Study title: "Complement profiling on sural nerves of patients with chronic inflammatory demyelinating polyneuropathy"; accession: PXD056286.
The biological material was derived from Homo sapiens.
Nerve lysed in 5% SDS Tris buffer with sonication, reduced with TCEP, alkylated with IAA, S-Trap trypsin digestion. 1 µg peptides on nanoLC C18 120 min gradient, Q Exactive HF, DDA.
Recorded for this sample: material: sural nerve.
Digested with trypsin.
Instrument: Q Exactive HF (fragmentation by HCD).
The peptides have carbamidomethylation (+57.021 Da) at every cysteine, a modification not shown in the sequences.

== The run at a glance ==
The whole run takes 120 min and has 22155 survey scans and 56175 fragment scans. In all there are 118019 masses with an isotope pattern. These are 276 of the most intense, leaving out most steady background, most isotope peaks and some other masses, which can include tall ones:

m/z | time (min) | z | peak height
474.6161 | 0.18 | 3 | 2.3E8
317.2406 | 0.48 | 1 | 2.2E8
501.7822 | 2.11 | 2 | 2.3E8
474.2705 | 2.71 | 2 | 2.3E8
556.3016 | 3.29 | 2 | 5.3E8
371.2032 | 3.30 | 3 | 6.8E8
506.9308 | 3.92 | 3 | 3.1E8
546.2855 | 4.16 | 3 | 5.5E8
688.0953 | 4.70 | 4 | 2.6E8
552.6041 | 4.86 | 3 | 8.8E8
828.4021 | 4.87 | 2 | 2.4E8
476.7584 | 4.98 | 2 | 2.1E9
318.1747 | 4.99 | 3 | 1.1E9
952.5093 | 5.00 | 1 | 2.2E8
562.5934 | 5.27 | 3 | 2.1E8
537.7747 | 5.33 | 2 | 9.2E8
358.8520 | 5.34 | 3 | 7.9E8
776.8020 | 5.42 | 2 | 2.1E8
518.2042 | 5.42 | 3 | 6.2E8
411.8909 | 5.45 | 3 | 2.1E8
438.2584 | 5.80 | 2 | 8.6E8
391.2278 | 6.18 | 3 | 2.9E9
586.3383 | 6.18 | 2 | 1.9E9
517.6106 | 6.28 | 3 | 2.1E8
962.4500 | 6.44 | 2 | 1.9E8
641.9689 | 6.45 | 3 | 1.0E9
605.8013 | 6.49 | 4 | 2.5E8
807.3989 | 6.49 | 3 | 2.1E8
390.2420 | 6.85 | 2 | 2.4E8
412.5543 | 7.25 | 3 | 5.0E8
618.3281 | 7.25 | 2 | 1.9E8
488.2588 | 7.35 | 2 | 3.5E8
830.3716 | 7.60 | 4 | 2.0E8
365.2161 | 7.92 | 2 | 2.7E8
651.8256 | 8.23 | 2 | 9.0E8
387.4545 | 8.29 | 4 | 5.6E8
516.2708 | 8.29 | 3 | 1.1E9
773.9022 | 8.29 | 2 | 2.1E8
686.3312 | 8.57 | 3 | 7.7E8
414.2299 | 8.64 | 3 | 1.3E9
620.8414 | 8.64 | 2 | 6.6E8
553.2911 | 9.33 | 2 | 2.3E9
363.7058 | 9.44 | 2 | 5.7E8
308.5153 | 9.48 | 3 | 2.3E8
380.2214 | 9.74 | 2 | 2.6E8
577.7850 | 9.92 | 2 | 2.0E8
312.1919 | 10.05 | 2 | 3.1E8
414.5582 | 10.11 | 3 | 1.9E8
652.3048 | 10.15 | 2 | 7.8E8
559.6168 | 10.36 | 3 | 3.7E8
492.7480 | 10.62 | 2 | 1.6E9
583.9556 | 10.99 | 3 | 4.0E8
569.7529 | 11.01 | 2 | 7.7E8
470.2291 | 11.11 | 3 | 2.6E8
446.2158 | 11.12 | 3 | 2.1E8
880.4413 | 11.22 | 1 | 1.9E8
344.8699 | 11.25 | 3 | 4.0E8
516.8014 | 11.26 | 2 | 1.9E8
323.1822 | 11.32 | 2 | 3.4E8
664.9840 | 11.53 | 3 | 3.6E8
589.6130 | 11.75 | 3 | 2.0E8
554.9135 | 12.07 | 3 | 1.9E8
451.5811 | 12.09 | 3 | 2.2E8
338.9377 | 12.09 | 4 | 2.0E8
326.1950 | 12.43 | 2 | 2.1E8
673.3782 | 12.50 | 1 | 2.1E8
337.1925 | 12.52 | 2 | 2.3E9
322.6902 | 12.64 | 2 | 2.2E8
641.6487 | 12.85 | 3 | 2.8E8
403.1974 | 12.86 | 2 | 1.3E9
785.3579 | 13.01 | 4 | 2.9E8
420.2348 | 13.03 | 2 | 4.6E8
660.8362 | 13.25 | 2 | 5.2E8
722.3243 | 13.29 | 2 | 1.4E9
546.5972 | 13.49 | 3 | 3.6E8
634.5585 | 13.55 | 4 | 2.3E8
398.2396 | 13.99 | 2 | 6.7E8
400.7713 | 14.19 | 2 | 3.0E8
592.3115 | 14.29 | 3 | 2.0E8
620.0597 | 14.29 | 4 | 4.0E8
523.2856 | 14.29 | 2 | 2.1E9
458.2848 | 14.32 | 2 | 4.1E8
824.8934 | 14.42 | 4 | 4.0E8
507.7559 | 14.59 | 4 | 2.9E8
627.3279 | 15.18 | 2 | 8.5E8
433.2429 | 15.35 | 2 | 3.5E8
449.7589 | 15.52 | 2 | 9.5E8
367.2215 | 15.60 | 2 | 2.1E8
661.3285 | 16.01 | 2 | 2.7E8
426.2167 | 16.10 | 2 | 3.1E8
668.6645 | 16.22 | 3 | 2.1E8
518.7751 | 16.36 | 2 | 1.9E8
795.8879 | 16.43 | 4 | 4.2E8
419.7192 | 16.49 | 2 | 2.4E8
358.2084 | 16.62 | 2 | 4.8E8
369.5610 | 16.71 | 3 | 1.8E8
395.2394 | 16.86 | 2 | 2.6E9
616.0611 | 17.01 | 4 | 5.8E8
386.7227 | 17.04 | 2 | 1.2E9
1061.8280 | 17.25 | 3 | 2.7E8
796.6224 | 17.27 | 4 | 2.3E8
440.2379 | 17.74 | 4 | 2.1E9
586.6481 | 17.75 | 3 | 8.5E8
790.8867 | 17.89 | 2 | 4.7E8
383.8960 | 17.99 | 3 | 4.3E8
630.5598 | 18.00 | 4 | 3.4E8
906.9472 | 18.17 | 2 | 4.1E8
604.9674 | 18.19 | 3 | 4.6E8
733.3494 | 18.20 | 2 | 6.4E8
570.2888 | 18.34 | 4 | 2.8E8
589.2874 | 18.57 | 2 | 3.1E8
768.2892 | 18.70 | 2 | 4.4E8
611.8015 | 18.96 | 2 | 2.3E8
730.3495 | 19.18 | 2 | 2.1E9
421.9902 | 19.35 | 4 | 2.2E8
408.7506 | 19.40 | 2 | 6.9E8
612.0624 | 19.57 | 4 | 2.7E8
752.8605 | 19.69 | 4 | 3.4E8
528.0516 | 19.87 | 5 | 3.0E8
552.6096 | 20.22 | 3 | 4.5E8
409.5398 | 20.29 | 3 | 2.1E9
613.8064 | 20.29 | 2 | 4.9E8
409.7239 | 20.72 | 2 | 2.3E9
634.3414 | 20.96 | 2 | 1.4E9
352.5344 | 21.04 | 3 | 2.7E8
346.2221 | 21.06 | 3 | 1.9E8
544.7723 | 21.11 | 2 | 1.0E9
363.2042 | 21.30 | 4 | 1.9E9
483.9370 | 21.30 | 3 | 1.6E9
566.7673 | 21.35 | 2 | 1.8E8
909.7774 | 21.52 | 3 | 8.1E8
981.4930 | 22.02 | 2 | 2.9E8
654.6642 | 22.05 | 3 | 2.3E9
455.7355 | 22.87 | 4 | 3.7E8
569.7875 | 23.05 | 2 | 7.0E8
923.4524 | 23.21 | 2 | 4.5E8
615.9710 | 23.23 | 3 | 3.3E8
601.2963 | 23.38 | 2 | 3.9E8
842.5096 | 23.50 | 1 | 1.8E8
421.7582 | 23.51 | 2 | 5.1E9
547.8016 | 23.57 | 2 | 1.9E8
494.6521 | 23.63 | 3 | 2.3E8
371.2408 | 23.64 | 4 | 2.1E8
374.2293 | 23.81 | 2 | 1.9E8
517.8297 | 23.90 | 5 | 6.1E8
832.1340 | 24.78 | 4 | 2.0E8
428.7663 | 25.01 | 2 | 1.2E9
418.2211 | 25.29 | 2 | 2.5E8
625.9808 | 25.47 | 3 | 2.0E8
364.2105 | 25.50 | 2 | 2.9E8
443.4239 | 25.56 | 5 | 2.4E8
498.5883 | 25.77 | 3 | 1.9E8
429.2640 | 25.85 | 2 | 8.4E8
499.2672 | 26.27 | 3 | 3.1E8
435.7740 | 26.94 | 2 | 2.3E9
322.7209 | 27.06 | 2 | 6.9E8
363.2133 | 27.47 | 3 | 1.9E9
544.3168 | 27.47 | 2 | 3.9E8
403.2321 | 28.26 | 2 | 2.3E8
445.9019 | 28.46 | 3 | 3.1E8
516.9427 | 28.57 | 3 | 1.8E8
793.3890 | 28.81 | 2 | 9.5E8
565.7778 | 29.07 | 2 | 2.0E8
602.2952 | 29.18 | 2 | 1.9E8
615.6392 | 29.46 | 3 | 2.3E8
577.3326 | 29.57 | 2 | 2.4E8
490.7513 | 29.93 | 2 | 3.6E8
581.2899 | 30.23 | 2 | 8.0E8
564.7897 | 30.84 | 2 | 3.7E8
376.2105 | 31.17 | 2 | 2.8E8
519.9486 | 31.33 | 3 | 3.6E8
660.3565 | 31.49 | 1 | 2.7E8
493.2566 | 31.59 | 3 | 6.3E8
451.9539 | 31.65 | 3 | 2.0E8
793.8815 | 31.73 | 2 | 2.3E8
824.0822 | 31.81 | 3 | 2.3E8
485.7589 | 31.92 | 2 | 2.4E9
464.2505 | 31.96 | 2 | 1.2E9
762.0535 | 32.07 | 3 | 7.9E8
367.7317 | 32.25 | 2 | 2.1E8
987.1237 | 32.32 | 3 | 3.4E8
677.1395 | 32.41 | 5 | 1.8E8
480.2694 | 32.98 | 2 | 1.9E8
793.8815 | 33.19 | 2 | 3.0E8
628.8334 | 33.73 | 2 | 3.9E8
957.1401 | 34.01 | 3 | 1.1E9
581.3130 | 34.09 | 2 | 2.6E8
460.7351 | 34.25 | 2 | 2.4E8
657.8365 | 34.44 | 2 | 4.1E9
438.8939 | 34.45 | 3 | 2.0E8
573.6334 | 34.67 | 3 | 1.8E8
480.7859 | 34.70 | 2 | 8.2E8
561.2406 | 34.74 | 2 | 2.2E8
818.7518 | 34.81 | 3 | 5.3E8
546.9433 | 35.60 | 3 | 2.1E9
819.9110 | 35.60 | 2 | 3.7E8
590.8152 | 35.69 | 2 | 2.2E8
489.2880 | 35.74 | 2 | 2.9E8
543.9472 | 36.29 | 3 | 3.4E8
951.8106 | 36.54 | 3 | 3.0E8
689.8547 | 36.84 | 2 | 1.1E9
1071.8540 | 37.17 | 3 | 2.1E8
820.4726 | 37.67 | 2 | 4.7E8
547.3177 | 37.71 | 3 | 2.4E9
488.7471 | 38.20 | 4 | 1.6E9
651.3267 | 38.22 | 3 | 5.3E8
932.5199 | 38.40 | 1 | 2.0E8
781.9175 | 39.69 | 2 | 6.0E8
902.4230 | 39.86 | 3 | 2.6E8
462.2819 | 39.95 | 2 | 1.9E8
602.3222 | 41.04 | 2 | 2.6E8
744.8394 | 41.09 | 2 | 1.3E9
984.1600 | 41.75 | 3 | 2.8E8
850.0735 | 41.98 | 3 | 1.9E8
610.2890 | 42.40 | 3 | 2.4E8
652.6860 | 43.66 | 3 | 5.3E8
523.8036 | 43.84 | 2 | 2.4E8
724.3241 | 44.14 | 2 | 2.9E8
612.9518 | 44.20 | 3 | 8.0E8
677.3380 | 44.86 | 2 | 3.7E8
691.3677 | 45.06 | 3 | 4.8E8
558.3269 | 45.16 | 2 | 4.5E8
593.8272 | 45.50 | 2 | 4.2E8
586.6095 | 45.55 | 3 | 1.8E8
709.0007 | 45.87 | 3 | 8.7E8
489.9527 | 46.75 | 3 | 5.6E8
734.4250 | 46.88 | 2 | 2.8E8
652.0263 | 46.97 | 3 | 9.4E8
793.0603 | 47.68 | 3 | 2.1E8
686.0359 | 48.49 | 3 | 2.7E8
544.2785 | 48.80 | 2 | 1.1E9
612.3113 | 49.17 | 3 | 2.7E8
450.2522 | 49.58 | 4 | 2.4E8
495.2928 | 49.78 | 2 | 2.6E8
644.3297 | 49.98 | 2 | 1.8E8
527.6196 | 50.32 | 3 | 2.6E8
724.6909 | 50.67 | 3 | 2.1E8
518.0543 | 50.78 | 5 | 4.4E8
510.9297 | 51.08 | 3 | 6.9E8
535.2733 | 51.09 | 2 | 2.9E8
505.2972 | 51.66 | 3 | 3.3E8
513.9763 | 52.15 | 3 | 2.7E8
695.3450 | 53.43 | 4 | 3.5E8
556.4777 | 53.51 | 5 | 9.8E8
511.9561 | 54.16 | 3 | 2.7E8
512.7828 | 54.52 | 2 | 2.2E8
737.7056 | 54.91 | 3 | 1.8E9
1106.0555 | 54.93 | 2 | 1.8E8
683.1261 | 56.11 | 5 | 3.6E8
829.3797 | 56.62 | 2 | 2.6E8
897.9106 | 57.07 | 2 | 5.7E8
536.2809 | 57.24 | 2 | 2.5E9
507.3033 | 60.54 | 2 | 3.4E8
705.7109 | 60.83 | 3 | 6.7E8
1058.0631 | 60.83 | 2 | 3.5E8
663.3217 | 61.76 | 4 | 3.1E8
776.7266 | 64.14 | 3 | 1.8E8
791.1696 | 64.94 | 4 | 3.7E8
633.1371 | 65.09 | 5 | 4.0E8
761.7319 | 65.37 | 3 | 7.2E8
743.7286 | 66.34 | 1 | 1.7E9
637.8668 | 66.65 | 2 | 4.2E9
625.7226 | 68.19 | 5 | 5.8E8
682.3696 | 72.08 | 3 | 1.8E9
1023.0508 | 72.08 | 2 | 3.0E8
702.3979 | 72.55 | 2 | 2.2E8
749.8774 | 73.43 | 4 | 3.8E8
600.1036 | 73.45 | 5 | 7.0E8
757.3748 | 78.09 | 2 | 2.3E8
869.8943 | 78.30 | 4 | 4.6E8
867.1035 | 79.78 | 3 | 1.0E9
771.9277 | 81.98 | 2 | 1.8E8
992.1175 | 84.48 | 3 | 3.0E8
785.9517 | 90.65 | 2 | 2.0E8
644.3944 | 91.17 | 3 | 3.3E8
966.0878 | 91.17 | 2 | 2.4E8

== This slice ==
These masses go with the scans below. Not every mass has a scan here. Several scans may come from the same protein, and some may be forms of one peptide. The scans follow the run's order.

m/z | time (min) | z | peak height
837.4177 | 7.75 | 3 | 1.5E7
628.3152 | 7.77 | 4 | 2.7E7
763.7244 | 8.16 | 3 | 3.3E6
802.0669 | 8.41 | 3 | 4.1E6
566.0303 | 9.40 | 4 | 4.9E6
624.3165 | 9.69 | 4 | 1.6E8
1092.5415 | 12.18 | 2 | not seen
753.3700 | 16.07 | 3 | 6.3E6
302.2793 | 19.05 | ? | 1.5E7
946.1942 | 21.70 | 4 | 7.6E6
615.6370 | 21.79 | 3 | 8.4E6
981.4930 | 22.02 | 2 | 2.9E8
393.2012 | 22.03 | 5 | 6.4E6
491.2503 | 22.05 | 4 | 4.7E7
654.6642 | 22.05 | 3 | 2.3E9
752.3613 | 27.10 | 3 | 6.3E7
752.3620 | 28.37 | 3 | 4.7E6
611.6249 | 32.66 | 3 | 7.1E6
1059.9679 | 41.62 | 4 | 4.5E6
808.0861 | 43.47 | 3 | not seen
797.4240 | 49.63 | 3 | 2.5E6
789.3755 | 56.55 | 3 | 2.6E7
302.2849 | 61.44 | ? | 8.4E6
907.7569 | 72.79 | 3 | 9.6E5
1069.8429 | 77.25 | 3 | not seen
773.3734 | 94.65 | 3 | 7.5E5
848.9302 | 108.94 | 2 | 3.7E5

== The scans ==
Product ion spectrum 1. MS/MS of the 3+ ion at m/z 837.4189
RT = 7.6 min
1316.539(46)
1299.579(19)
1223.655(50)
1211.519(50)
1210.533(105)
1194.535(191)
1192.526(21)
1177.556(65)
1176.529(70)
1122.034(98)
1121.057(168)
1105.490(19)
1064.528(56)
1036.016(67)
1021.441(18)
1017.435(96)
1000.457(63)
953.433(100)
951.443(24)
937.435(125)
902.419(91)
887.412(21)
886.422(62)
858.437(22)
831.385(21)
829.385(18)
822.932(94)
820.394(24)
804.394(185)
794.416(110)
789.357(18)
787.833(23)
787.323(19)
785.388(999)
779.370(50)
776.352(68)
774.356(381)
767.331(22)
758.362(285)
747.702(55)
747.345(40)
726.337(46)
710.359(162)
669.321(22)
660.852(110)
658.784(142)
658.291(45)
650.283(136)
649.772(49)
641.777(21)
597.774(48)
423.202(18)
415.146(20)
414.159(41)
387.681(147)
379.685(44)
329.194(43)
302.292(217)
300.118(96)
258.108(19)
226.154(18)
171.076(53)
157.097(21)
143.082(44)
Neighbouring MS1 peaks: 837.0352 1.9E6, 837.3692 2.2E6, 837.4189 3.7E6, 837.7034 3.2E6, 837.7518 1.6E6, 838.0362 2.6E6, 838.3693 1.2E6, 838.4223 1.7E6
Likeliest peptide: VGP(ox)P(ox)GPSGNAGPP(ox)GPP(ox)GPAGKEGGKGPR [0.35]
From: Collagen alpha-1(I) chain (COL1A1, P02452), if the peptide is right
Assignments:
  329.194 y_3
  1223.655 y_13
  660.852 y_14++
  794.416 y_17++
  822.932 y_18++
  858.437 y_19++
  1036.016 y_23++
  1064.528 y_24++
  1121.057 y_25++
  747.702 y_25+++
  1177.556 y_26++
  785.388 y_26+++
  804.394 y_27+++
  157.097 b_2

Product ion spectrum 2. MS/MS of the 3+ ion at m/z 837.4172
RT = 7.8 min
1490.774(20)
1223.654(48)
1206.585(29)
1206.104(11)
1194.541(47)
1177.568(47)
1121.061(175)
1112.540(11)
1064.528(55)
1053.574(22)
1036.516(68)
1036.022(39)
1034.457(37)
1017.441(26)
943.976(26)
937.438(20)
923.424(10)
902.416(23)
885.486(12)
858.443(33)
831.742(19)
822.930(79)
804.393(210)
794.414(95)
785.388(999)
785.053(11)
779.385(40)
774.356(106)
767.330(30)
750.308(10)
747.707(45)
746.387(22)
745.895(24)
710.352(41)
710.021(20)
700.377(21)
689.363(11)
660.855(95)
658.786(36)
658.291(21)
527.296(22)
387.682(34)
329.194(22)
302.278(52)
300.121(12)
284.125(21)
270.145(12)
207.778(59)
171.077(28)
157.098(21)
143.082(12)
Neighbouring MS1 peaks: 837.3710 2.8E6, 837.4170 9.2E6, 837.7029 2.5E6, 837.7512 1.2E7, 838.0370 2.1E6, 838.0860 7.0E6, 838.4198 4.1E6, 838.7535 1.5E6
Likeliest peptide: VGP(ox)P(ox)GPSGNAGPP(ox)GPP(ox)GPAGKEGGKGPR [0.75]
From: Collagen alpha-1(I) chain (COL1A1, P02452), if the peptide is right
Assignments:
  329.194 y_3
  700.377 y_7
  885.486 y_9
  1053.574 y_11
  527.296 y_11++
  1223.654 y_13
  660.855 y_14++
  689.363 y_15++
  1490.774 y_16
  745.895 y_16++
  794.414 y_17++
  822.930 y_18++
  858.443 y_19++
  943.976 y_21++
  1036.022 y_23++
  1064.528 y_24++
  1121.061 y_25++
  747.707 y_25+++
  1177.568 y_26++
  785.388 y_26+++
  1206.104 y_27++
  804.393 y_27+++
  157.098 b_2
  270.145 b_3
  923.424 b_11
  1112.540 y_25-NH3++
  831.742 p-NH3+++
  284.125 int GP(ox)P(ox)
  1036.516 y_23++ iso1

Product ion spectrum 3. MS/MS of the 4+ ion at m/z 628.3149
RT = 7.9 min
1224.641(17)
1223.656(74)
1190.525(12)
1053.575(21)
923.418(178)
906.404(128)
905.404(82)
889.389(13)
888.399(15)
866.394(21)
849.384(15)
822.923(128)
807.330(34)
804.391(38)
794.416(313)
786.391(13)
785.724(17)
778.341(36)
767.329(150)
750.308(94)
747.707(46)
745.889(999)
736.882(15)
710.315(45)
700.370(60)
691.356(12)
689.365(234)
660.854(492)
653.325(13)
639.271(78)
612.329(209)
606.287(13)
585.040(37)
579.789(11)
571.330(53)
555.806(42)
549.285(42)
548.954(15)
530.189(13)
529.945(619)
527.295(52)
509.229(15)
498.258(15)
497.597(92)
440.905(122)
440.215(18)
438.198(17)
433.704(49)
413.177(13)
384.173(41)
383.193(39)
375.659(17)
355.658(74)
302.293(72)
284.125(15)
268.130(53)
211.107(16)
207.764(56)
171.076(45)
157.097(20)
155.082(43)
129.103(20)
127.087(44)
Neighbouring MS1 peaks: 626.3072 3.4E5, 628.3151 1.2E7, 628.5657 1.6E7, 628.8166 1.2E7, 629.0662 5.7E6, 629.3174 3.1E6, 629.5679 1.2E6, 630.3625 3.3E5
Likeliest peptide: VGP(ox)P(ox)GPSGNAGPP(ox)GPP(ox)GPAGKEGGKGPR [0.85]
From: Collagen alpha-1(I) chain (COL1A1, P02452)
Assignments:
  571.330 y_6
  700.370 y_7
  1053.575 y_11
  527.295 y_11++
  555.806 y_12++
  1223.656 y_13
  612.329 y_13++
  660.854 y_14++
  440.905 y_14+++
  689.365 y_15++
  745.889 y_16++
  497.597 y_16+++
  794.416 y_17++
  529.945 y_17+++
  822.923 y_18++
  548.954 y_18+++
  747.707 y_25+++
  804.391 y_27+++
  157.097 b_2
  383.193 b_4
  440.215 b_5
  866.394 b_10
  923.418 b_11
  736.882 y_16-H2O++
  606.287 b_7-H2O
  778.341 b_9-NH3
  849.384 b_10-NH3
  905.404 b_11-H2O
  906.404 b_11-NH3
  129.103 a_2
  127.087 int GP-CO
  155.082 int GP
  171.076 int GP(ox)
  211.107 int PP(ox)
  268.130 int P(ox)GP
  284.125 int GP(ox)P(ox)
  438.198 int P(ox)GPP(ox)G

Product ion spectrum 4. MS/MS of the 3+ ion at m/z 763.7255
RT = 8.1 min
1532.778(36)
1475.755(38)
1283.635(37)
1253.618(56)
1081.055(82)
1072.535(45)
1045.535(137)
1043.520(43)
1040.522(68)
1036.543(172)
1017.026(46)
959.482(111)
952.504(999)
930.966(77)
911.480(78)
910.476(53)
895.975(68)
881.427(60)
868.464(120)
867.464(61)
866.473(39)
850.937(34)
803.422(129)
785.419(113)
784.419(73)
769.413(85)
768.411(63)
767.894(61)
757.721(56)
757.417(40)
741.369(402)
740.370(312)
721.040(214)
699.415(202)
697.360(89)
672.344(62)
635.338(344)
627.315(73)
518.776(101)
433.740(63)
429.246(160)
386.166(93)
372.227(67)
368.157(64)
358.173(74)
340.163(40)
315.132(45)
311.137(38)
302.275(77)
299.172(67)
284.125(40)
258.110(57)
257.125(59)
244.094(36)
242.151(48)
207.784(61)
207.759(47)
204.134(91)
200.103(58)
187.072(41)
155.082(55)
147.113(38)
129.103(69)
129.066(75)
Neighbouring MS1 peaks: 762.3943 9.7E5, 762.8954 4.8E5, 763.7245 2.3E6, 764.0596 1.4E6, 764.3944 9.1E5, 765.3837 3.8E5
Likeliest peptide: GAAGEP(ox)GKAGERGVP(ox)GPP(ox)GAVGPAGK [0.75]
From: Collagen alpha-1(I) chain (COL1A1, P02452), if the peptide is right
Assignments:
  147.113 y_1
  204.134 y_2
  372.227 y_4
  429.246 y_5
  866.473 y_10
  433.740 y_10++
  1036.543 y_12
  518.776 y_12++
  803.422 y_18++
  867.464 y_19++
  895.975 y_20++
  952.504 y_21++
  1017.026 y_22++
  1045.535 y_23++
  697.360 y_23+++
  1081.055 y_24++
  721.040 y_24+++
  129.066 b_2
  200.103 b_3
  257.125 b_4
  386.166 b_5
  1253.618 b_14
  627.315 b_14++
  881.427 b_20++
  930.966 b_21++
  959.482 b_22++
  1043.520 b_24++
  129.103 y_1-H2O
  1072.535 y_24-NH3++
  368.157 b_5-H2O
  358.173 a_5
  757.721 p-H2O+++
  155.082 int GP
  187.072 int GE
  258.110 int AGE
  299.172 int P(ox)GK

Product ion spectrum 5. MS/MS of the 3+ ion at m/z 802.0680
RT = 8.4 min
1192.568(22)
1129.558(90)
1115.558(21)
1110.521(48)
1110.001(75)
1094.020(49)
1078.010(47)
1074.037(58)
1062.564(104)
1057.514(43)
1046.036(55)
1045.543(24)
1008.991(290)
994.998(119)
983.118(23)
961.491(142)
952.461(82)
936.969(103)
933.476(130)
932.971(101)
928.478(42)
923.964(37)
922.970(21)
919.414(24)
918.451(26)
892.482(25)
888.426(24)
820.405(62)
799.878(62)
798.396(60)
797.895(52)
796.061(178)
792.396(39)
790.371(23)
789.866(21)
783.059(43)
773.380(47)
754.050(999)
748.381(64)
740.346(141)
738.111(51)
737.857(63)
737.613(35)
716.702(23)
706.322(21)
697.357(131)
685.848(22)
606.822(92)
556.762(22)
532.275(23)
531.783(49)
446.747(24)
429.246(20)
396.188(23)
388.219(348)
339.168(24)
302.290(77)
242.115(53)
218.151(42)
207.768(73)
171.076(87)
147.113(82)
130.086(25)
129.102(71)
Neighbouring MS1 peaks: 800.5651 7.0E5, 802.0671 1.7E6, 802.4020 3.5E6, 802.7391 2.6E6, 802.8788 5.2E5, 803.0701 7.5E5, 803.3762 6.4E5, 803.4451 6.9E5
Likeliest peptide: GSP(ox)GPAGPKGSPGEAGRP(ox)GEAGLP(ox)GAK [0.70]
From: Collagen alpha-1(I) chain (COL1A1, P02452), if the peptide is right
Assignments:
  147.113 y_1
  218.151 y_2
  388.219 y_4
  928.478 y_10
  606.822 y_13++
  748.381 y_16++
  820.405 y_18++
  932.971 y_20++
  961.491 y_21++
  1045.543 y_23++
  1074.037 y_24++
  754.050 y_25+++
  783.059 y_26+++
  1192.568 b_14
  888.426 b_20++
  952.461 b_22++
  1008.991 b_23++
  1094.020 b_25++
  1129.558 b_26++
  129.102 y_1-H2O
  130.086 y_1-NH3
  798.396 y_9-NH3
  923.964 y_20-H2O++
  796.061 p-H2O+++
  242.115 int GSP
  339.168 int P(ox)GPA
  396.188 int P(ox)GPAG
  933.476 y_20++ iso1
  1046.036 y_23++ iso1

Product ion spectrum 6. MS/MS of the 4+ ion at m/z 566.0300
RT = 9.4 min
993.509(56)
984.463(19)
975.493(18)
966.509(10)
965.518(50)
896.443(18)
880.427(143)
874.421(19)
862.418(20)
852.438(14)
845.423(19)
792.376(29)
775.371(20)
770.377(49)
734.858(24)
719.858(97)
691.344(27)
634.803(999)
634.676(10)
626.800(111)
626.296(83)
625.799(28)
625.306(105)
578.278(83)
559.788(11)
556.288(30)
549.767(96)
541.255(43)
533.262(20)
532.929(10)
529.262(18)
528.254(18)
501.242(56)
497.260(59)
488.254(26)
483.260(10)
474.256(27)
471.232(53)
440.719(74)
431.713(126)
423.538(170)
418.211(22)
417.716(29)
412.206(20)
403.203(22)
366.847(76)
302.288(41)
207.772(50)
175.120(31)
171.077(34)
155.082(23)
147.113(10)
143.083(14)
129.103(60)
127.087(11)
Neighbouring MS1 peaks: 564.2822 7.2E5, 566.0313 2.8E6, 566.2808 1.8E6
Likeliest peptide: GARGEPGPTGLP(ox)GPP(ox)GERGGP(ox)GSR [0.40]
From: Collagen alpha-1(I) chain (COL1A1, P02452), if the peptide is right
Assignments:
  175.120 y_1
  501.242 y_10++
  549.767 y_11++
  366.847 y_11+++
  578.278 y_12++
  634.803 y_13++
  423.538 y_13+++
  691.344 y_14++
  719.858 y_15++
  770.377 y_16++
  471.232 b_5
  625.306 b_7
  412.206 b_9++
  880.427 b_10
  440.719 b_10++
  993.509 b_11
  497.260 b_11++
  528.254 y_6-H2O
  541.255 y_11-NH3++
  625.799 y_13-H2O++
  626.296 y_13-NH3++
  403.203 b_9-H2O++
  862.418 b_10-H2O
  431.713 b_10-H2O++
  975.493 b_11-H2O
  488.254 b_11-H2O++
  852.438 a_10
  965.518 a_11
  127.087 int PG-CO
  143.083 int P(ox)G-CO
  155.082 int PG
  171.077 int P(ox)G
  626.800 y_13-NH3++ iso1

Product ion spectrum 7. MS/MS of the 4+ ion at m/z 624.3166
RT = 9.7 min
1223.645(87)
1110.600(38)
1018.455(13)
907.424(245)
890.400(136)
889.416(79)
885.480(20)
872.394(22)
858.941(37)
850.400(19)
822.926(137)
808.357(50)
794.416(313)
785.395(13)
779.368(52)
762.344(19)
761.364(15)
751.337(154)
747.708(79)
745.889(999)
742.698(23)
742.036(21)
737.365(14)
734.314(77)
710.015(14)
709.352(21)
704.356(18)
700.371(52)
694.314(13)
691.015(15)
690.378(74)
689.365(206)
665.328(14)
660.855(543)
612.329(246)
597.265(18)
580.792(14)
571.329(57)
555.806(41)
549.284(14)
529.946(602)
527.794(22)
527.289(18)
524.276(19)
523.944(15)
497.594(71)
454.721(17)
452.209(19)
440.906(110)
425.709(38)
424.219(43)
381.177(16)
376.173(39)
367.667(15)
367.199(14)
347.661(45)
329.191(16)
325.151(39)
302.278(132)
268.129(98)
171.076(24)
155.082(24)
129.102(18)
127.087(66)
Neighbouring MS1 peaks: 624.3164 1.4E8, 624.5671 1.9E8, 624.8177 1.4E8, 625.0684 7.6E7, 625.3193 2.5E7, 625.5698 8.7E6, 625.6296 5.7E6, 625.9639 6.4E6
Against scan 3, the neutral mass is about 15.99 Da lighter. Shared peaks include scan 3's y_14+++, y_15++, y_16++, y_16+++, y_17++, y_17+++, y_18++ and y_25+++. Moved by the same mass: that scan's b_4 to 367.199, b_5 to 424.219, b_10 to 850.400, b_11 to 907.424.
Likeliest peptide: VGPP(ox)GPSGNAGPP(ox)GPP(ox)GPAGKEGGKGPR [0.70]
From: Collagen alpha-1(I) chain (COL1A1, P02452), if the peptide is right
Assignments:
  329.191 y_3
  571.329 y_6
  700.371 y_7
  885.480 y_9
  527.289 y_11++
  1110.600 y_12
  555.806 y_12++
  1223.645 y_13
  612.329 y_13++
  660.855 y_14++
  440.906 y_14+++
  689.365 y_15++
  745.889 y_16++
  497.594 y_16+++
  794.416 y_17++
  529.946 y_17+++
  822.926 y_18++
  691.015 y_23+++
  710.015 y_24+++
  747.708 y_25+++
  367.199 b_4
  424.219 b_5
  665.328 b_8
  779.368 b_9
  850.400 b_10
  907.424 b_11
  737.365 y_16-NH3++
  761.364 b_9-H2O
  762.344 b_9-NH3
  889.416 b_11-H2O
  890.400 b_11-NH3
  129.102 a_2
  127.087 int GP-CO
  155.082 int GP
  171.076 int P(ox)G
  268.129 int GPP(ox)
  325.151 int GPP(ox)G
  381.177 int P(ox)GPP(ox)
  527.794 y_11++ iso1

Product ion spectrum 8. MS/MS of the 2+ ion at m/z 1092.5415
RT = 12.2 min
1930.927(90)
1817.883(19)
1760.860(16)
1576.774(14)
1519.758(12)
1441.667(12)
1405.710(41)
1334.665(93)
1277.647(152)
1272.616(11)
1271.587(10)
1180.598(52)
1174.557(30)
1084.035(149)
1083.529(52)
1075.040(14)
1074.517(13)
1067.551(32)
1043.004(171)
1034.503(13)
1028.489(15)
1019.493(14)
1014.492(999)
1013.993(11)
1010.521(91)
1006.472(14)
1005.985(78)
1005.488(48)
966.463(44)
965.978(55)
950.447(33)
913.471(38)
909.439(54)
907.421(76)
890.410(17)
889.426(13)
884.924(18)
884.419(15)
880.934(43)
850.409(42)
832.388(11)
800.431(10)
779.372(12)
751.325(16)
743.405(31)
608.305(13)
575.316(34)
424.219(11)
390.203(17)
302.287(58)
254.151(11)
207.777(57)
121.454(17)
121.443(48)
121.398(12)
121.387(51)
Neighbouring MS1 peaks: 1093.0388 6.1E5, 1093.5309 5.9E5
Likeliest peptide: VGPP(ox)GPSGNAGPP(ox)GPP(ox)GPAGKEGGK [0.90]
From: Collagen alpha-1(I) chain (COL1A1, P02452)
Assignments:
  390.203 y_4
  575.316 y_6
  743.405 y_8
  800.431 y_9
  913.471 y_10
  1010.521 y_11
  1067.551 y_12
  1180.598 y_13
  1277.647 y_14
  1334.665 y_15
  1405.710 y_16
  1519.758 y_17
  1576.774 y_18
  1760.860 y_20
  880.934 y_20++
  1817.883 y_21
  909.439 y_21++
  1930.927 y_22
  965.978 y_22++
  1014.492 y_23++
  1043.004 y_24++
  254.151 b_3
  424.219 b_5
  608.305 b_7
  779.372 b_9
  850.409 b_10
  907.421 b_11
  1174.557 b_14
  1271.587 b_15
  1441.667 b_17
  1019.493 b_24++
  1005.488 y_23-H2O++
  1005.985 y_23-NH3++
  1034.503 y_24-NH3++
  832.388 b_10-H2O
  889.426 b_11-H2O
  890.410 b_11-NH3
  1083.529 p-H2O++
  1084.035 p-NH3++

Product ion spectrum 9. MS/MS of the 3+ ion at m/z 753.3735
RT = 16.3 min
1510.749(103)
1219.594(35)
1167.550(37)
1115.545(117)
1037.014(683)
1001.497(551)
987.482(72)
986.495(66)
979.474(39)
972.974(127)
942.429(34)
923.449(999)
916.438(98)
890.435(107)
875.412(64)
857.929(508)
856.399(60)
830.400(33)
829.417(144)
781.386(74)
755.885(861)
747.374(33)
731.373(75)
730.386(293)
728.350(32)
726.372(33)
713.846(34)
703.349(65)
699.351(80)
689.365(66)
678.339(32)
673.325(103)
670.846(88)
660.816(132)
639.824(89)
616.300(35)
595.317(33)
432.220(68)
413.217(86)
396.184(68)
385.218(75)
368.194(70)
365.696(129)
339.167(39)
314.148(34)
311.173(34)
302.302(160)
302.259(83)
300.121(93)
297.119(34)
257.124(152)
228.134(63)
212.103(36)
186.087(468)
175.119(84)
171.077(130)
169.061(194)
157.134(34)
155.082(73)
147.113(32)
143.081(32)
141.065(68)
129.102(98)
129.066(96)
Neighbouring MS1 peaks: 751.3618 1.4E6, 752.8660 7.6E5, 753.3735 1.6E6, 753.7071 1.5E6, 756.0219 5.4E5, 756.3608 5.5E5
Likeliest peptide: GQAGVMGFP(ox)GPKGAAGEP(ox)GKAGER [0.75]
From: Collagen alpha-1(I) chain (COL1A1, P02452), if the peptide is right
Assignments:
  175.119 y_1
  432.220 y_4
  730.386 y_7
  365.696 y_7++
  916.438 y_9
  987.482 y_10
  1115.545 y_12
  670.846 y_14++
  699.351 y_15++
  1510.749 y_16
  755.885 y_16++
  829.417 y_17++
  857.929 y_18++
  923.449 y_19++
  972.974 y_20++
  1001.497 y_21++
  1037.014 y_22++
  186.087 b_2
  257.124 b_3
  314.148 b_4
  413.217 b_5
  169.061 b_2-NH3
  297.119 b_4-NH3
  396.184 b_5-NH3
  385.218 a_5
  747.374 p-H2O+++
  129.066 int AG
  143.081 int AA
  155.082 int GP
  171.077 int P(ox)G
  228.134 int AGV
  300.121 int GEP(ox)

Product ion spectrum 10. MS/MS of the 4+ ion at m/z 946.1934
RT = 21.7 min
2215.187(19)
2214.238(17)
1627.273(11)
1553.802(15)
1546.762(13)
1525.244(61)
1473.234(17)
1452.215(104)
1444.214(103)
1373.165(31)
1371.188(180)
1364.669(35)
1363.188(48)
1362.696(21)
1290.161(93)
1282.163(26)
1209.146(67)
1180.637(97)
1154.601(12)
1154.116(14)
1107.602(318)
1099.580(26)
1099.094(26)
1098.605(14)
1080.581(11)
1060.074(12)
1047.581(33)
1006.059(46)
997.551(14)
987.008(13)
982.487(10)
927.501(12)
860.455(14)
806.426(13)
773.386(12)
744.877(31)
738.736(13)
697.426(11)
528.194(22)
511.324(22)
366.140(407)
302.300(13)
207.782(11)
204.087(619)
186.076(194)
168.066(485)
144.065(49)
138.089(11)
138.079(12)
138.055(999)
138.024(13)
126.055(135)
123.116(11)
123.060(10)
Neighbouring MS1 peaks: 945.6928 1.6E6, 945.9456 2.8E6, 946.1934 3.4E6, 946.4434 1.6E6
Likeliest peptide: no confident match

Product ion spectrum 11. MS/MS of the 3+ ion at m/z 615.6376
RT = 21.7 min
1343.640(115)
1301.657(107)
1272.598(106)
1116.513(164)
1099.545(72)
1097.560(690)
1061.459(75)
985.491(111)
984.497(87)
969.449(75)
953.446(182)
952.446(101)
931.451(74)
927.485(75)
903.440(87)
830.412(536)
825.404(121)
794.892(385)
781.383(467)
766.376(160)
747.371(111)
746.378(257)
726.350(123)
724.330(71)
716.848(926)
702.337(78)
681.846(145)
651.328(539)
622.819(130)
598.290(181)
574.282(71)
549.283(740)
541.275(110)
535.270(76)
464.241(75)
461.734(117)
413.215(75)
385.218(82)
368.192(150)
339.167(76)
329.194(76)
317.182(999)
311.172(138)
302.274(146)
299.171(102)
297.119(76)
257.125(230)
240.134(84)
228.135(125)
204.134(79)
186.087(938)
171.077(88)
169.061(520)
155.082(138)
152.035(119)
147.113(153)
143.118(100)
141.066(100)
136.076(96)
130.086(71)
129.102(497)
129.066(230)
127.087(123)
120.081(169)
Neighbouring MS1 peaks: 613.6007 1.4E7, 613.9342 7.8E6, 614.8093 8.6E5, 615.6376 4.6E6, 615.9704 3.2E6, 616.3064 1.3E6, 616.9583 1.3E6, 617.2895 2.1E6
Likeliest peptide: GQAGVMGFP(ox)GPKGAAGEP(ox)GK [0.75]
From: Collagen alpha-1(I) chain (COL1A1, P02452), if the peptide is right
Assignments:
  147.113 y_1
  204.134 y_2
  317.182 y_3
  574.282 y_6
  702.337 y_8
  927.485 y_10
  1097.560 y_12
  549.283 y_12++
  622.819 y_13++
  1301.657 y_14
  651.328 y_14++
  716.848 y_15++
  766.376 y_16++
  794.892 y_17++
  830.412 y_18++
  186.087 b_2
  257.125 b_3
  413.215 b_5
  129.102 y_1-H2O
  130.086 y_1-NH3
  299.171 y_3-H2O
  169.061 b_2-NH3
  297.119 b_4-NH3
  385.218 a_5
  127.087 int GP-CO
  129.066 int AG
  155.082 int GP
  171.077 int P(ox)G
  228.135 int AGV
  120.081 immonium F

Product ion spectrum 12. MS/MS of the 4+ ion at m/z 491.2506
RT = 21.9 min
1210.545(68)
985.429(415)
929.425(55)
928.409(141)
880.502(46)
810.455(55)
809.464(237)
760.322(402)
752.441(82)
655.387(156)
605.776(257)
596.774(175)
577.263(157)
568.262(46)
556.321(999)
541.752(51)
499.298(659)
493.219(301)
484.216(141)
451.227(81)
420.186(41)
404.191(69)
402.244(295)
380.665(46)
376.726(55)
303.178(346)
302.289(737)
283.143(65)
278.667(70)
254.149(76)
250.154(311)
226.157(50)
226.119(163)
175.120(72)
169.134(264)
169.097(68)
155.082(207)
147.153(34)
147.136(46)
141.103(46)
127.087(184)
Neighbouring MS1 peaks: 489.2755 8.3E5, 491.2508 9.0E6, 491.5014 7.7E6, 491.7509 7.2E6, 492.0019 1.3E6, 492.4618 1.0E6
Likeliest peptide: SGDRGETGPAGPAGPVGPVGAR [0.99]
From: Collagen alpha-1(I) chain (COL1A1, P02452)
Assignments:
  175.120 y_1
  303.178 y_3
  402.244 y_4
  499.298 y_5
  250.154 y_5++
  556.321 y_6
  278.667 y_6++
  655.387 y_7
  752.441 y_8
  376.726 y_8++
  809.464 y_9
  880.502 y_10
  760.322 b_8
  380.665 b_8++
  928.409 b_10
  985.429 b_11
  493.219 b_11++
  541.752 b_12++
  577.263 b_13++
  1210.545 b_14
  605.776 b_14++
  420.186 b_9-H2O++
  484.216 b_11-H2O++
  568.262 b_13-H2O++
  596.774 b_14-H2O++
  127.087 int GP-CO
  141.103 int PA-CO
  155.082 int GP
  169.097 int PA
  226.119 int GPA
  254.149 int GPV
  451.227 int PAGPAG

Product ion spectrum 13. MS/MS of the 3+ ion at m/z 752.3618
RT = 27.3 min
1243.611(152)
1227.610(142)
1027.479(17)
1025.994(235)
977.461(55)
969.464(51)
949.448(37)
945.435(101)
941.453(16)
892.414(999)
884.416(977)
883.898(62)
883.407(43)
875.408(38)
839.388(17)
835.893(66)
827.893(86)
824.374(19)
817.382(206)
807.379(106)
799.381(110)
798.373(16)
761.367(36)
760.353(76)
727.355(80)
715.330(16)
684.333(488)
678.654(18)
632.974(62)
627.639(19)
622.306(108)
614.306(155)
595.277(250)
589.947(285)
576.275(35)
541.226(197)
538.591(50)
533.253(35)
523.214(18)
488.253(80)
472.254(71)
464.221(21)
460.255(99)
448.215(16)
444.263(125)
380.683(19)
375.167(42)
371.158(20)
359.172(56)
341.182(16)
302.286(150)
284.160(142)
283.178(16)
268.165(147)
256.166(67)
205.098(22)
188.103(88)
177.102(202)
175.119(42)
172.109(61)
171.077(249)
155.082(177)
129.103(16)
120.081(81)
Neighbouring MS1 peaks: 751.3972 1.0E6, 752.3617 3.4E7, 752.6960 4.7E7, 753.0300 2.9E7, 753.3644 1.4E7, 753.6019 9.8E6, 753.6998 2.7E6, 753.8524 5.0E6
Likeliest peptide: GFP(ox)GLPGPSGEP(ox)GKQGPSGASGER [0.30]; else GFPGLP(ox)GPSGEP(ox)GKQGPSGASGER [0.30]; else GFP(ox)GLP(ox)GPSGEPGKQGPSGASGER [0.10]
From: Collagen alpha-1(I) chain (COL1A1, P02452), if the peptide is right
Assignments for the first candidate:
  175.119 y_1
  448.215 y_4
  576.275 y_6
  760.353 y_8
  380.683 y_8++
  817.382 y_9
  945.435 y_10
  1243.611 y_13
  622.306 y_13++
  715.330 y_15++
  807.379 y_17++
  835.893 y_18++
  884.416 y_19++
  969.464 y_21++
  1025.994 y_22++
  684.333 y_22+++
  205.098 b_2
  375.167 b_4
  488.253 b_5
  799.381 y_9-H2O
  464.221 y_10-H2O++
  798.373 y_17-H2O++
  875.408 y_19-H2O++
  177.102 a_2
  460.255 a_5
  268.165 int GLP
  284.160 int P(ox)GL
  371.158 int PSGE
  541.226 int PSGEP(ox)G
  120.081 immonium F

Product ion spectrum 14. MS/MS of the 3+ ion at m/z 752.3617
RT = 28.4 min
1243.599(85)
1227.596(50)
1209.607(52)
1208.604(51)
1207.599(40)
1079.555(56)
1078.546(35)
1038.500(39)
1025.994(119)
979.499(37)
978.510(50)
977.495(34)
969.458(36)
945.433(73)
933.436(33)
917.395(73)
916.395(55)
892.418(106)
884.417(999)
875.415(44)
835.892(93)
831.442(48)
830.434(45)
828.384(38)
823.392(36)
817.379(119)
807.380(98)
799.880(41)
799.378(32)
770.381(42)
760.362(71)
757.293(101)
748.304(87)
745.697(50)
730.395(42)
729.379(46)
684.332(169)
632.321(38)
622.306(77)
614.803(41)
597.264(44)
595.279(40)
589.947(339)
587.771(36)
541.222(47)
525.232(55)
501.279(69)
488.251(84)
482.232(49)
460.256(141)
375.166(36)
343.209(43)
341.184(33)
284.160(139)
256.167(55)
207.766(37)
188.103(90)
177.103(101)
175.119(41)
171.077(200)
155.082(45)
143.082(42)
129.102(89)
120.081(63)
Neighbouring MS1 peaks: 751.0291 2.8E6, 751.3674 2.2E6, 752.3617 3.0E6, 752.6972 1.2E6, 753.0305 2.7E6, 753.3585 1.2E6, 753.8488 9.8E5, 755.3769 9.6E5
Likeliest peptide: GFP(ox)GLPGPSGEP(ox)GKQGPSGASGER [0.40]
From: Collagen alpha-1(I) chain (COL1A1, P02452), if the peptide is right
Assignments:
  175.119 y_1
  760.362 y_8
  817.379 y_9
  945.433 y_10
  1243.599 y_13
  622.306 y_13++
  807.380 y_17++
  835.892 y_18++
  884.417 y_19++
  1025.994 y_22++
  684.332 y_22+++
  375.166 b_4
  488.251 b_5
  799.378 y_9-H2O
  875.415 y_19-H2O++
  177.103 a_2
  460.256 a_5
  143.082 int P(ox)G-CO
  155.082 int PG
  171.077 int P(ox)G
  284.160 int P(ox)GL
  525.232 int PGPSGE
  541.222 int PSGEP(ox)G
  120.081 immonium F

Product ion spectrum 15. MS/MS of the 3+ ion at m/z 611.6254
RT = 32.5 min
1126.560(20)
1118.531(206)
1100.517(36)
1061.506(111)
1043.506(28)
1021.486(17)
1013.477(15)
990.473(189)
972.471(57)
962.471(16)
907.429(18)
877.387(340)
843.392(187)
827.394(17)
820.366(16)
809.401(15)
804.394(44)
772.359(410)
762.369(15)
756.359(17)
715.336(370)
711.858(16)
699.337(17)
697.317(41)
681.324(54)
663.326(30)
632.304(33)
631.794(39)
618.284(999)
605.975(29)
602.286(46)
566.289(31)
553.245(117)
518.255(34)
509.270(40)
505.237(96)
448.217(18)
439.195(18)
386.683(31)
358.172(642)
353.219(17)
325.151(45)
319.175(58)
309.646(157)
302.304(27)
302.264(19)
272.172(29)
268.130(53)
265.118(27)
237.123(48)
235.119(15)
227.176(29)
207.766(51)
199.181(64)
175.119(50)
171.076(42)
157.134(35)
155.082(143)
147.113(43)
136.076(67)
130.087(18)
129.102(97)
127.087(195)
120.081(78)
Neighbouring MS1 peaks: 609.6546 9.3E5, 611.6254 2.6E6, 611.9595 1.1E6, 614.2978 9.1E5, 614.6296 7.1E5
Likeliest peptide: GPP(ox)GPMGPP(ox)GLAGPP(ox)GESGR [0.70]
From: Collagen alpha-1(I) chain (COL1A1, P02452), if the peptide is right
Assignments:
  175.119 y_1
  319.175 y_3
  448.217 y_4
  505.237 y_5
  618.284 y_6
  309.646 y_6++
  715.336 y_7
  358.172 y_7++
  772.359 y_8
  386.683 y_8++
  843.392 y_9
  155.082 b_2
  268.130 b_3
  325.151 b_4
  553.245 b_6
  820.366 b_9
  877.387 b_10
  990.473 b_11
  1061.506 b_12
  1118.531 b_13
  632.304 y_14-NH3++
  972.471 b_11-H2O
  1043.506 b_12-H2O
  1100.517 b_13-H2O
  127.087 a_2
  962.471 a_11
  171.076 int P(ox)G
  509.270 int PP(ox)GLAG

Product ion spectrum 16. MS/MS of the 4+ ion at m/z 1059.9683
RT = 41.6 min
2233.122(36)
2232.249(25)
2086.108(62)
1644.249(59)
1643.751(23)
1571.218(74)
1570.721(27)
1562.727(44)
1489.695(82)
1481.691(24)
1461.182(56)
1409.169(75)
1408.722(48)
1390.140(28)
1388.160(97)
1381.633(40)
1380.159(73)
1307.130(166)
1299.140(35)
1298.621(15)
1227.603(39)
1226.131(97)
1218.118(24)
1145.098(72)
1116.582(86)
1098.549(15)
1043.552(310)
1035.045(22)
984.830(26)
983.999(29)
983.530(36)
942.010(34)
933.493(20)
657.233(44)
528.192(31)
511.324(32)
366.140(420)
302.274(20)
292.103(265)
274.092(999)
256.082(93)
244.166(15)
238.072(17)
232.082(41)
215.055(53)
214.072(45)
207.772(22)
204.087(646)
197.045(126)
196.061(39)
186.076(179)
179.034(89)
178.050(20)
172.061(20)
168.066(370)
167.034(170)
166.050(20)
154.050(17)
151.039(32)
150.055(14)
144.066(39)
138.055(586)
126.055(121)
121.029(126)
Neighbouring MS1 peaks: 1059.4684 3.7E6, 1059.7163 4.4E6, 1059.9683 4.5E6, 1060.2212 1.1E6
Likeliest peptide: unidentified

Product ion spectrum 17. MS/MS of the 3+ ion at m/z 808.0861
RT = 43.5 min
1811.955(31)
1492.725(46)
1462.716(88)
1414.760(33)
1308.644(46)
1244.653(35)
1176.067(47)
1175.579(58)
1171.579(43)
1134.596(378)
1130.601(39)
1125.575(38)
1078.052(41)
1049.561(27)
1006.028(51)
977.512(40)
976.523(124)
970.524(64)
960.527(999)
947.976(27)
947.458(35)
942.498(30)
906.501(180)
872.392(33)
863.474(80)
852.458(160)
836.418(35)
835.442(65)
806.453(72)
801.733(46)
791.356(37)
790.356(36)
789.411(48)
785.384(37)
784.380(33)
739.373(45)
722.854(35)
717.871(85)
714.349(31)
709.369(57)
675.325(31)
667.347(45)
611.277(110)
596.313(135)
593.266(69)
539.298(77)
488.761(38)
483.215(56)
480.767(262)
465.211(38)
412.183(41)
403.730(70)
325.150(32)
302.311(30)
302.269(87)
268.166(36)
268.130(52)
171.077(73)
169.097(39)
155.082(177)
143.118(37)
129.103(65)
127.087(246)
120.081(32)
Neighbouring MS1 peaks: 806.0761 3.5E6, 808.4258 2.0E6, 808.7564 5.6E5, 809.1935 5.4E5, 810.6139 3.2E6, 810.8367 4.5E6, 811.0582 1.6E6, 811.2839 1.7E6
Likeliest peptide: GPP(ox)GSAGAPGKDGLNGLPGPIGPP(ox)GPR [0.65]
From: Collagen alpha-1(I) chain (COL1A1, P02452), if the peptide is right
Assignments:
  539.298 y_5
  596.313 y_6
  806.453 y_8
  403.730 y_8++
  863.474 y_9
  960.527 y_10
  480.767 y_10++
  1244.653 y_13
  1414.760 y_15
  1811.955 y_19
  906.501 y_19++
  970.524 y_21++
  1006.028 y_22++
  1049.561 y_23++
  1078.052 y_24++
  1134.596 y_25++
  155.082 b_2
  268.130 b_3
  325.150 b_4
  412.183 b_5
  483.215 b_6
  611.277 b_8
  675.325 b_16++
  1462.716 b_17
  942.498 b_22++
  789.411 y_8-NH3
  1125.575 y_25-H2O++
  465.211 b_6-H2O
  593.266 b_8-H2O
  722.854 b_17-H2O++
  127.087 a_2
  169.097 int AP
  171.077 int P(ox)G
  268.166 int GLP

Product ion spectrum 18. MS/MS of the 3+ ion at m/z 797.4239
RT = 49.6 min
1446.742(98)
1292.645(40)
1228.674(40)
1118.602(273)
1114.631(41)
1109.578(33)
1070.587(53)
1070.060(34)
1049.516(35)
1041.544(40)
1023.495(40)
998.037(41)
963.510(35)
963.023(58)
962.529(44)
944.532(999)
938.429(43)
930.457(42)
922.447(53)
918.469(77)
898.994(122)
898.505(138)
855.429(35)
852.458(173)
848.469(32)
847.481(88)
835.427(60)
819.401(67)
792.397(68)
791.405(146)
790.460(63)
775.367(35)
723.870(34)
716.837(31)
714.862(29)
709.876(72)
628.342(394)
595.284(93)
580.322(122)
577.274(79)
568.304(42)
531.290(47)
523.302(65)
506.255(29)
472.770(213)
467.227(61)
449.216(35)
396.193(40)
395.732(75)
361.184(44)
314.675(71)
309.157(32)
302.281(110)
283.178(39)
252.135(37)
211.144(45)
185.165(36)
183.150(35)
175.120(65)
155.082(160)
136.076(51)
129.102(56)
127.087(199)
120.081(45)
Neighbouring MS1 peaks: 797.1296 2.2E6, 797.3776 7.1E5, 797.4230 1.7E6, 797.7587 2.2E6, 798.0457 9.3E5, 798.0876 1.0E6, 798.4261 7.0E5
Likeliest peptide: GPPGSAGAPGKDGLNGLPGPIGPPGPR [0.99]
From: Collagen alpha-1(I) chain (COL1A1, P02452)
Assignments:
  175.120 y_1
  523.302 y_5
  580.322 y_6
  790.460 y_8
  395.732 y_8++
  847.481 y_9
  944.532 y_10
  472.770 y_10++
  1114.631 y_12
  1228.674 y_13
  898.505 y_19++
  962.529 y_21++
  998.037 y_22++
  1041.544 y_23++
  1070.060 y_24++
  1118.602 y_25++
  155.082 b_2
  252.135 b_3
  309.157 b_4
  396.193 b_5
  467.227 b_6
  595.284 b_8
  1049.516 b_13
  1446.742 b_17
  723.870 b_17++
  1109.578 y_25-H2O++
  449.216 b_6-H2O
  577.274 b_8-H2O
  714.862 b_17-H2O++
  792.397 b_19-NH3++
  127.087 a_2
  183.150 int LP-CO
  211.144 int LP
  283.178 int PGK
  963.023 y_21++ iso1

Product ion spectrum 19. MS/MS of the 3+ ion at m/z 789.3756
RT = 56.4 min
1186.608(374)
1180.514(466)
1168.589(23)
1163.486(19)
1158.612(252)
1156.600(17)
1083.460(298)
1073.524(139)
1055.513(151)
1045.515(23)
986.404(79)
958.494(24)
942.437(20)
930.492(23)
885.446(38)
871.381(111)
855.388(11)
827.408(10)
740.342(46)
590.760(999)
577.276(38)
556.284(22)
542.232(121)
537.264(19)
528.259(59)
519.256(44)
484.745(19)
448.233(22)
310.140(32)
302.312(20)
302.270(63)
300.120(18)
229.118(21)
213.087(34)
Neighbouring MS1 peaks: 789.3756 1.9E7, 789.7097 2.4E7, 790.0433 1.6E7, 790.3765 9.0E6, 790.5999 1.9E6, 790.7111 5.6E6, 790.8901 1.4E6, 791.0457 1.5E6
Likeliest peptide: LDGNRISETSLPPDMYECLR [0.99]
From: Lumican (LUM, P51884)
Assignments:
  448.233 y_3
  577.276 y_4
  740.342 y_5
  871.381 y_6
  986.404 y_7
  1083.460 y_8
  542.232 y_8++
  1180.514 y_9
  590.760 y_9++
  229.118 b_2
  556.284 b_5
  885.446 b_8
  1073.524 b_10
  537.264 b_10++
  1186.608 b_11
  1163.486 y_9-NH3
  484.745 b_9-H2O++
  1055.513 b_10-H2O
  528.259 b_10-H2O++
  1168.589 b_11-H2O
  1158.612 a_11
  213.087 int PD
  310.140 int PPD

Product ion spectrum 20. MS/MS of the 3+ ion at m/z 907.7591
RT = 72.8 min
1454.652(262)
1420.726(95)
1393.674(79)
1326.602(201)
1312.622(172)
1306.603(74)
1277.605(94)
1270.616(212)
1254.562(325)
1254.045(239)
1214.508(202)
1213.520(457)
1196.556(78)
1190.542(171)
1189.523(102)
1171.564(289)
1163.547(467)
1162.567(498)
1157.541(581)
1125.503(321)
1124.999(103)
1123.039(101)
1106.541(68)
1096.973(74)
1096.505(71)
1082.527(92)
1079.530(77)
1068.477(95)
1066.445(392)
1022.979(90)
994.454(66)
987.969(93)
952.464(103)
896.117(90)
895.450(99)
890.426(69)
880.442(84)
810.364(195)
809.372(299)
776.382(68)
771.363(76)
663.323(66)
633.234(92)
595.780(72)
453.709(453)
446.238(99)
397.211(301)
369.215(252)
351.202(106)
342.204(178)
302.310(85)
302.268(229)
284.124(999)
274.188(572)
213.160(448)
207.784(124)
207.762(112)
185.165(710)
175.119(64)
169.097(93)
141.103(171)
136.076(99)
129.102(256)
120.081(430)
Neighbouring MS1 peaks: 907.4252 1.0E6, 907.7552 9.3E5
Likeliest peptide: VLEEGGFFEEKGAIFCPPCYDVR isolated at M+2 [0.99]
From: PDZ and LIM domain protein 7 (PDLIM7, Q9NR12)
Assignments:
  175.119 y_1
  274.188 y_2
  809.372 y_6
  453.709 y_7++
  1066.445 y_8
  1213.520 y_9
  1326.602 y_10
  1454.652 y_12
  994.454 y_16++
  1096.505 y_18++
  1124.999 y_19++
  1189.523 y_20++
  1254.045 y_21++
  213.160 b_2
  342.204 b_3
  1393.674 b_13
  185.165 a_2
  633.234 int PPCYD
  120.081 immonium F
  136.076 immonium Y
  1125.503 y_19++ iso1

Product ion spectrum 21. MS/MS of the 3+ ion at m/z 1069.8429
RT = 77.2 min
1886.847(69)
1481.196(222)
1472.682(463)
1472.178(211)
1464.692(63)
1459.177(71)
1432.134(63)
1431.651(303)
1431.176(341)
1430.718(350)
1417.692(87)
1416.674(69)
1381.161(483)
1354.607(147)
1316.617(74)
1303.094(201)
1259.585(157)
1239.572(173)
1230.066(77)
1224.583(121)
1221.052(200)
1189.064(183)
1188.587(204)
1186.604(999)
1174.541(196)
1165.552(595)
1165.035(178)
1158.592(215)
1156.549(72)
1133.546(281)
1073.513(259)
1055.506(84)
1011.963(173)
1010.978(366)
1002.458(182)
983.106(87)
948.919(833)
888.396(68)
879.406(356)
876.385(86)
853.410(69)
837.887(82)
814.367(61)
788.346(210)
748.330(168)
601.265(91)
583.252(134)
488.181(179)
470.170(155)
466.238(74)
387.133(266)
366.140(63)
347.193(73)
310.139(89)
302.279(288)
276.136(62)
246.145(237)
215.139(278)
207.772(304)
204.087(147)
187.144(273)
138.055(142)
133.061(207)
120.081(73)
Likeliest peptide: LDGNRISETSLPPDMYECLRVANEVTLN isolated at M+1 [0.90]
From: Lumican (LUM, P51884)
Assignments:
  133.061 y_1
  246.145 y_2
  347.193 y_3
  1417.692 y_12
  1010.978 y_17++
  1073.513 b_10
  1186.604 b_11
  1174.541 b_20++
  1259.585 b_22++
  1316.617 b_23++
  1381.161 b_24++
  1481.196 b_26++
  1002.458 y_17-NH3++
  1055.506 b_10-H2O
  1165.552 b_20-H2O++
  1472.178 b_26-H2O++
  1472.682 b_26-NH3++
  310.139 int PPD

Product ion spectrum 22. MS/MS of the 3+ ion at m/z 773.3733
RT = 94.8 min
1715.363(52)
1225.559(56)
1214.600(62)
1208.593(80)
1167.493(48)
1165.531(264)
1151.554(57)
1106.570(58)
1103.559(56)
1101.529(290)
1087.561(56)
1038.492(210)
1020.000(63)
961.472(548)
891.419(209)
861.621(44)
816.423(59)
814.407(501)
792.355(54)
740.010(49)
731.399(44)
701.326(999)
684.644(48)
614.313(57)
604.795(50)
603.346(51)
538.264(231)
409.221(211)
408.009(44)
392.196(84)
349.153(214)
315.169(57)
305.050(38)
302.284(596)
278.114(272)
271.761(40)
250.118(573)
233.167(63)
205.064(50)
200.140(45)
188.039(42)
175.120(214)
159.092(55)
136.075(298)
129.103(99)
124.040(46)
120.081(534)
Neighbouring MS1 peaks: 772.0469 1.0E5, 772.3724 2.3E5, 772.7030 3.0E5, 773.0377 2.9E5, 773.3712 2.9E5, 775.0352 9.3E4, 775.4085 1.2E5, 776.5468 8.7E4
Likeliest peptide: unidentified
Some peaks fit a peptide that may have been co-isolated: NYAEAKDVFLGM(ox)FLYEYAR [z=3] - y_1 175.120, b_2 278.114, b_3 349.153, y_3 409.221, y_4 538.264, y_5 701.326, b_7 792.355, y_6 814.407, b_8 891.419, y_7 961.472, b_9 1038.492, y_9 1165.531, b_11 1208.593

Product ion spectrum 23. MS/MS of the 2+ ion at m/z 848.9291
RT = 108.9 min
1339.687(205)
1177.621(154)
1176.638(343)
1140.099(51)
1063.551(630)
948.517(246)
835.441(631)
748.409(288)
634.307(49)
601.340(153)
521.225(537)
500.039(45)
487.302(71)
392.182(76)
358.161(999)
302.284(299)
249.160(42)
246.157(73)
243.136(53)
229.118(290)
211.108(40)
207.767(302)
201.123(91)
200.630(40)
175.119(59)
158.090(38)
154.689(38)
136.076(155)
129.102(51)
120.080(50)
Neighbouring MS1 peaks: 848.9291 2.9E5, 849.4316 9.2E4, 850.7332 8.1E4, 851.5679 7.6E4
Likeliest peptide: (fo)-SLEYLDLSFNQIAR [0.90]
From: Lumican (LUM, P51884)
Assignments:
  175.119 y_1
  246.157 y_2
  487.302 y_4
  601.340 y_5
  748.409 y_6
  835.441 y_7
  948.517 y_8
  1063.551 y_9
  1176.638 y_10
  1339.687 y_11
  229.118 b_2
  358.161 b_3
  521.225 b_4
  634.307 b_5
  158.090 y_1-NH3
  211.108 b_2-H2O
  201.123 a_2
  243.136 int LE
  392.182 int YLD
  120.080 immonium F
  136.076 immonium Y

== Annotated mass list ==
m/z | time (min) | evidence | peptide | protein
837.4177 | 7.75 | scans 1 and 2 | VGP(ox)P(ox)GPSGNAGPP(ox)GPP(ox)GPAGKEGGKGPR (uncertain) | COL1A1, if the peptide is right
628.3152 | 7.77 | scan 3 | VGP(ox)P(ox)GPSGNAGPP(ox)GPP(ox)GPAGKEGGKGPR | COL1A1
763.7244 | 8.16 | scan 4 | GAAGEP(ox)GKAGERGVP(ox)GPP(ox)GAVGPAGK (uncertain) | COL1A1, if the peptide is right
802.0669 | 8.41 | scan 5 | GSP(ox)GPAGPKGSPGEAGRP(ox)GEAGLP(ox)GAK (uncertain) | COL1A1, if the peptide is right
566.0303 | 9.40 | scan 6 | GARGEPGPTGLP(ox)GPP(ox)GERGGP(ox)GSR (only a guess) | COL1A1, if the peptide is right
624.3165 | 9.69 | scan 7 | VGPP(ox)GPSGNAGPP(ox)GPP(ox)GPAGKEGGKGPR (uncertain) | COL1A1, if the peptide is right
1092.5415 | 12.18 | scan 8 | VGPP(ox)GPSGNAGPP(ox)GPP(ox)GPAGKEGGK | COL1A1
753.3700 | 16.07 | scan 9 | GQAGVMGFP(ox)GPKGAAGEP(ox)GKAGER (uncertain) | COL1A1, if the peptide is right
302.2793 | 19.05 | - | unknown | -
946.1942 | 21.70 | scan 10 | unknown | -
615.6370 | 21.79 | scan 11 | GQAGVMGFP(ox)GPKGAAGEP(ox)GK (uncertain) | COL1A1, if the peptide is right
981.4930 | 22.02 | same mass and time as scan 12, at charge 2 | SGDRGETGPAGPAGPVGPVGAR | COL1A1
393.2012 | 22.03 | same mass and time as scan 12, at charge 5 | SGDRGETGPAGPAGPVGPVGAR | COL1A1
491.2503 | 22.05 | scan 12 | SGDRGETGPAGPAGPVGPVGAR | COL1A1
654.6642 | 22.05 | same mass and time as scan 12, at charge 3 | SGDRGETGPAGPAGPVGPVGAR | COL1A1
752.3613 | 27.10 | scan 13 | GFP(ox)GLPGPSGEP(ox)GKQGPSGASGER (only a guess) | COL1A1, if the peptide is right
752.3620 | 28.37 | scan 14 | GFP(ox)GLPGPSGEP(ox)GKQGPSGASGER (only a guess) | COL1A1, if the peptide is right
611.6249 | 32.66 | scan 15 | GPP(ox)GPMGPP(ox)GLAGPP(ox)GESGR (uncertain) | COL1A1, if the peptide is right
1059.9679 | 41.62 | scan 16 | unknown | -
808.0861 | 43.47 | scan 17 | GPP(ox)GSAGAPGKDGLNGLPGPIGPP(ox)GPR (uncertain) | COL1A1, if the peptide is right
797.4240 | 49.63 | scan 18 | GPPGSAGAPGKDGLNGLPGPIGPPGPR | COL1A1
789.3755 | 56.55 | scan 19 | LDGNRISETSLPPDMYECLR | LUM
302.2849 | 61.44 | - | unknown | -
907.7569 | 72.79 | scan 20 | VLEEGGFFEEKGAIFCPPCYDVR isolated at M+2 | PDLIM7
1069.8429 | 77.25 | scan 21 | LDGNRISETSLPPDMYECLRVANEVTLN isolated at M+1 | LUM
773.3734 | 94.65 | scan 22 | unknown | -
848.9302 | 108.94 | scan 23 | (fo)-SLEYLDLSFNQIAR | LUM

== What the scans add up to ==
- Scans 3, 8, 12 and 18: 4 peptides of Collagen alpha-1(I) chain (COL1A1, P02452). These scans cover residues 883-910, 1063-1084 and 1142-1168 of its 1464 residues. Scans 1, 2, 4, 5, 6, 7, 9, 11, 13, 14, 15 and 17 may belong here too.
- Scans 19, 21 and 23: 3 peptides of Lumican (LUM, P51884). These scans cover residues 185-198 and 311-338 of its 338 residues.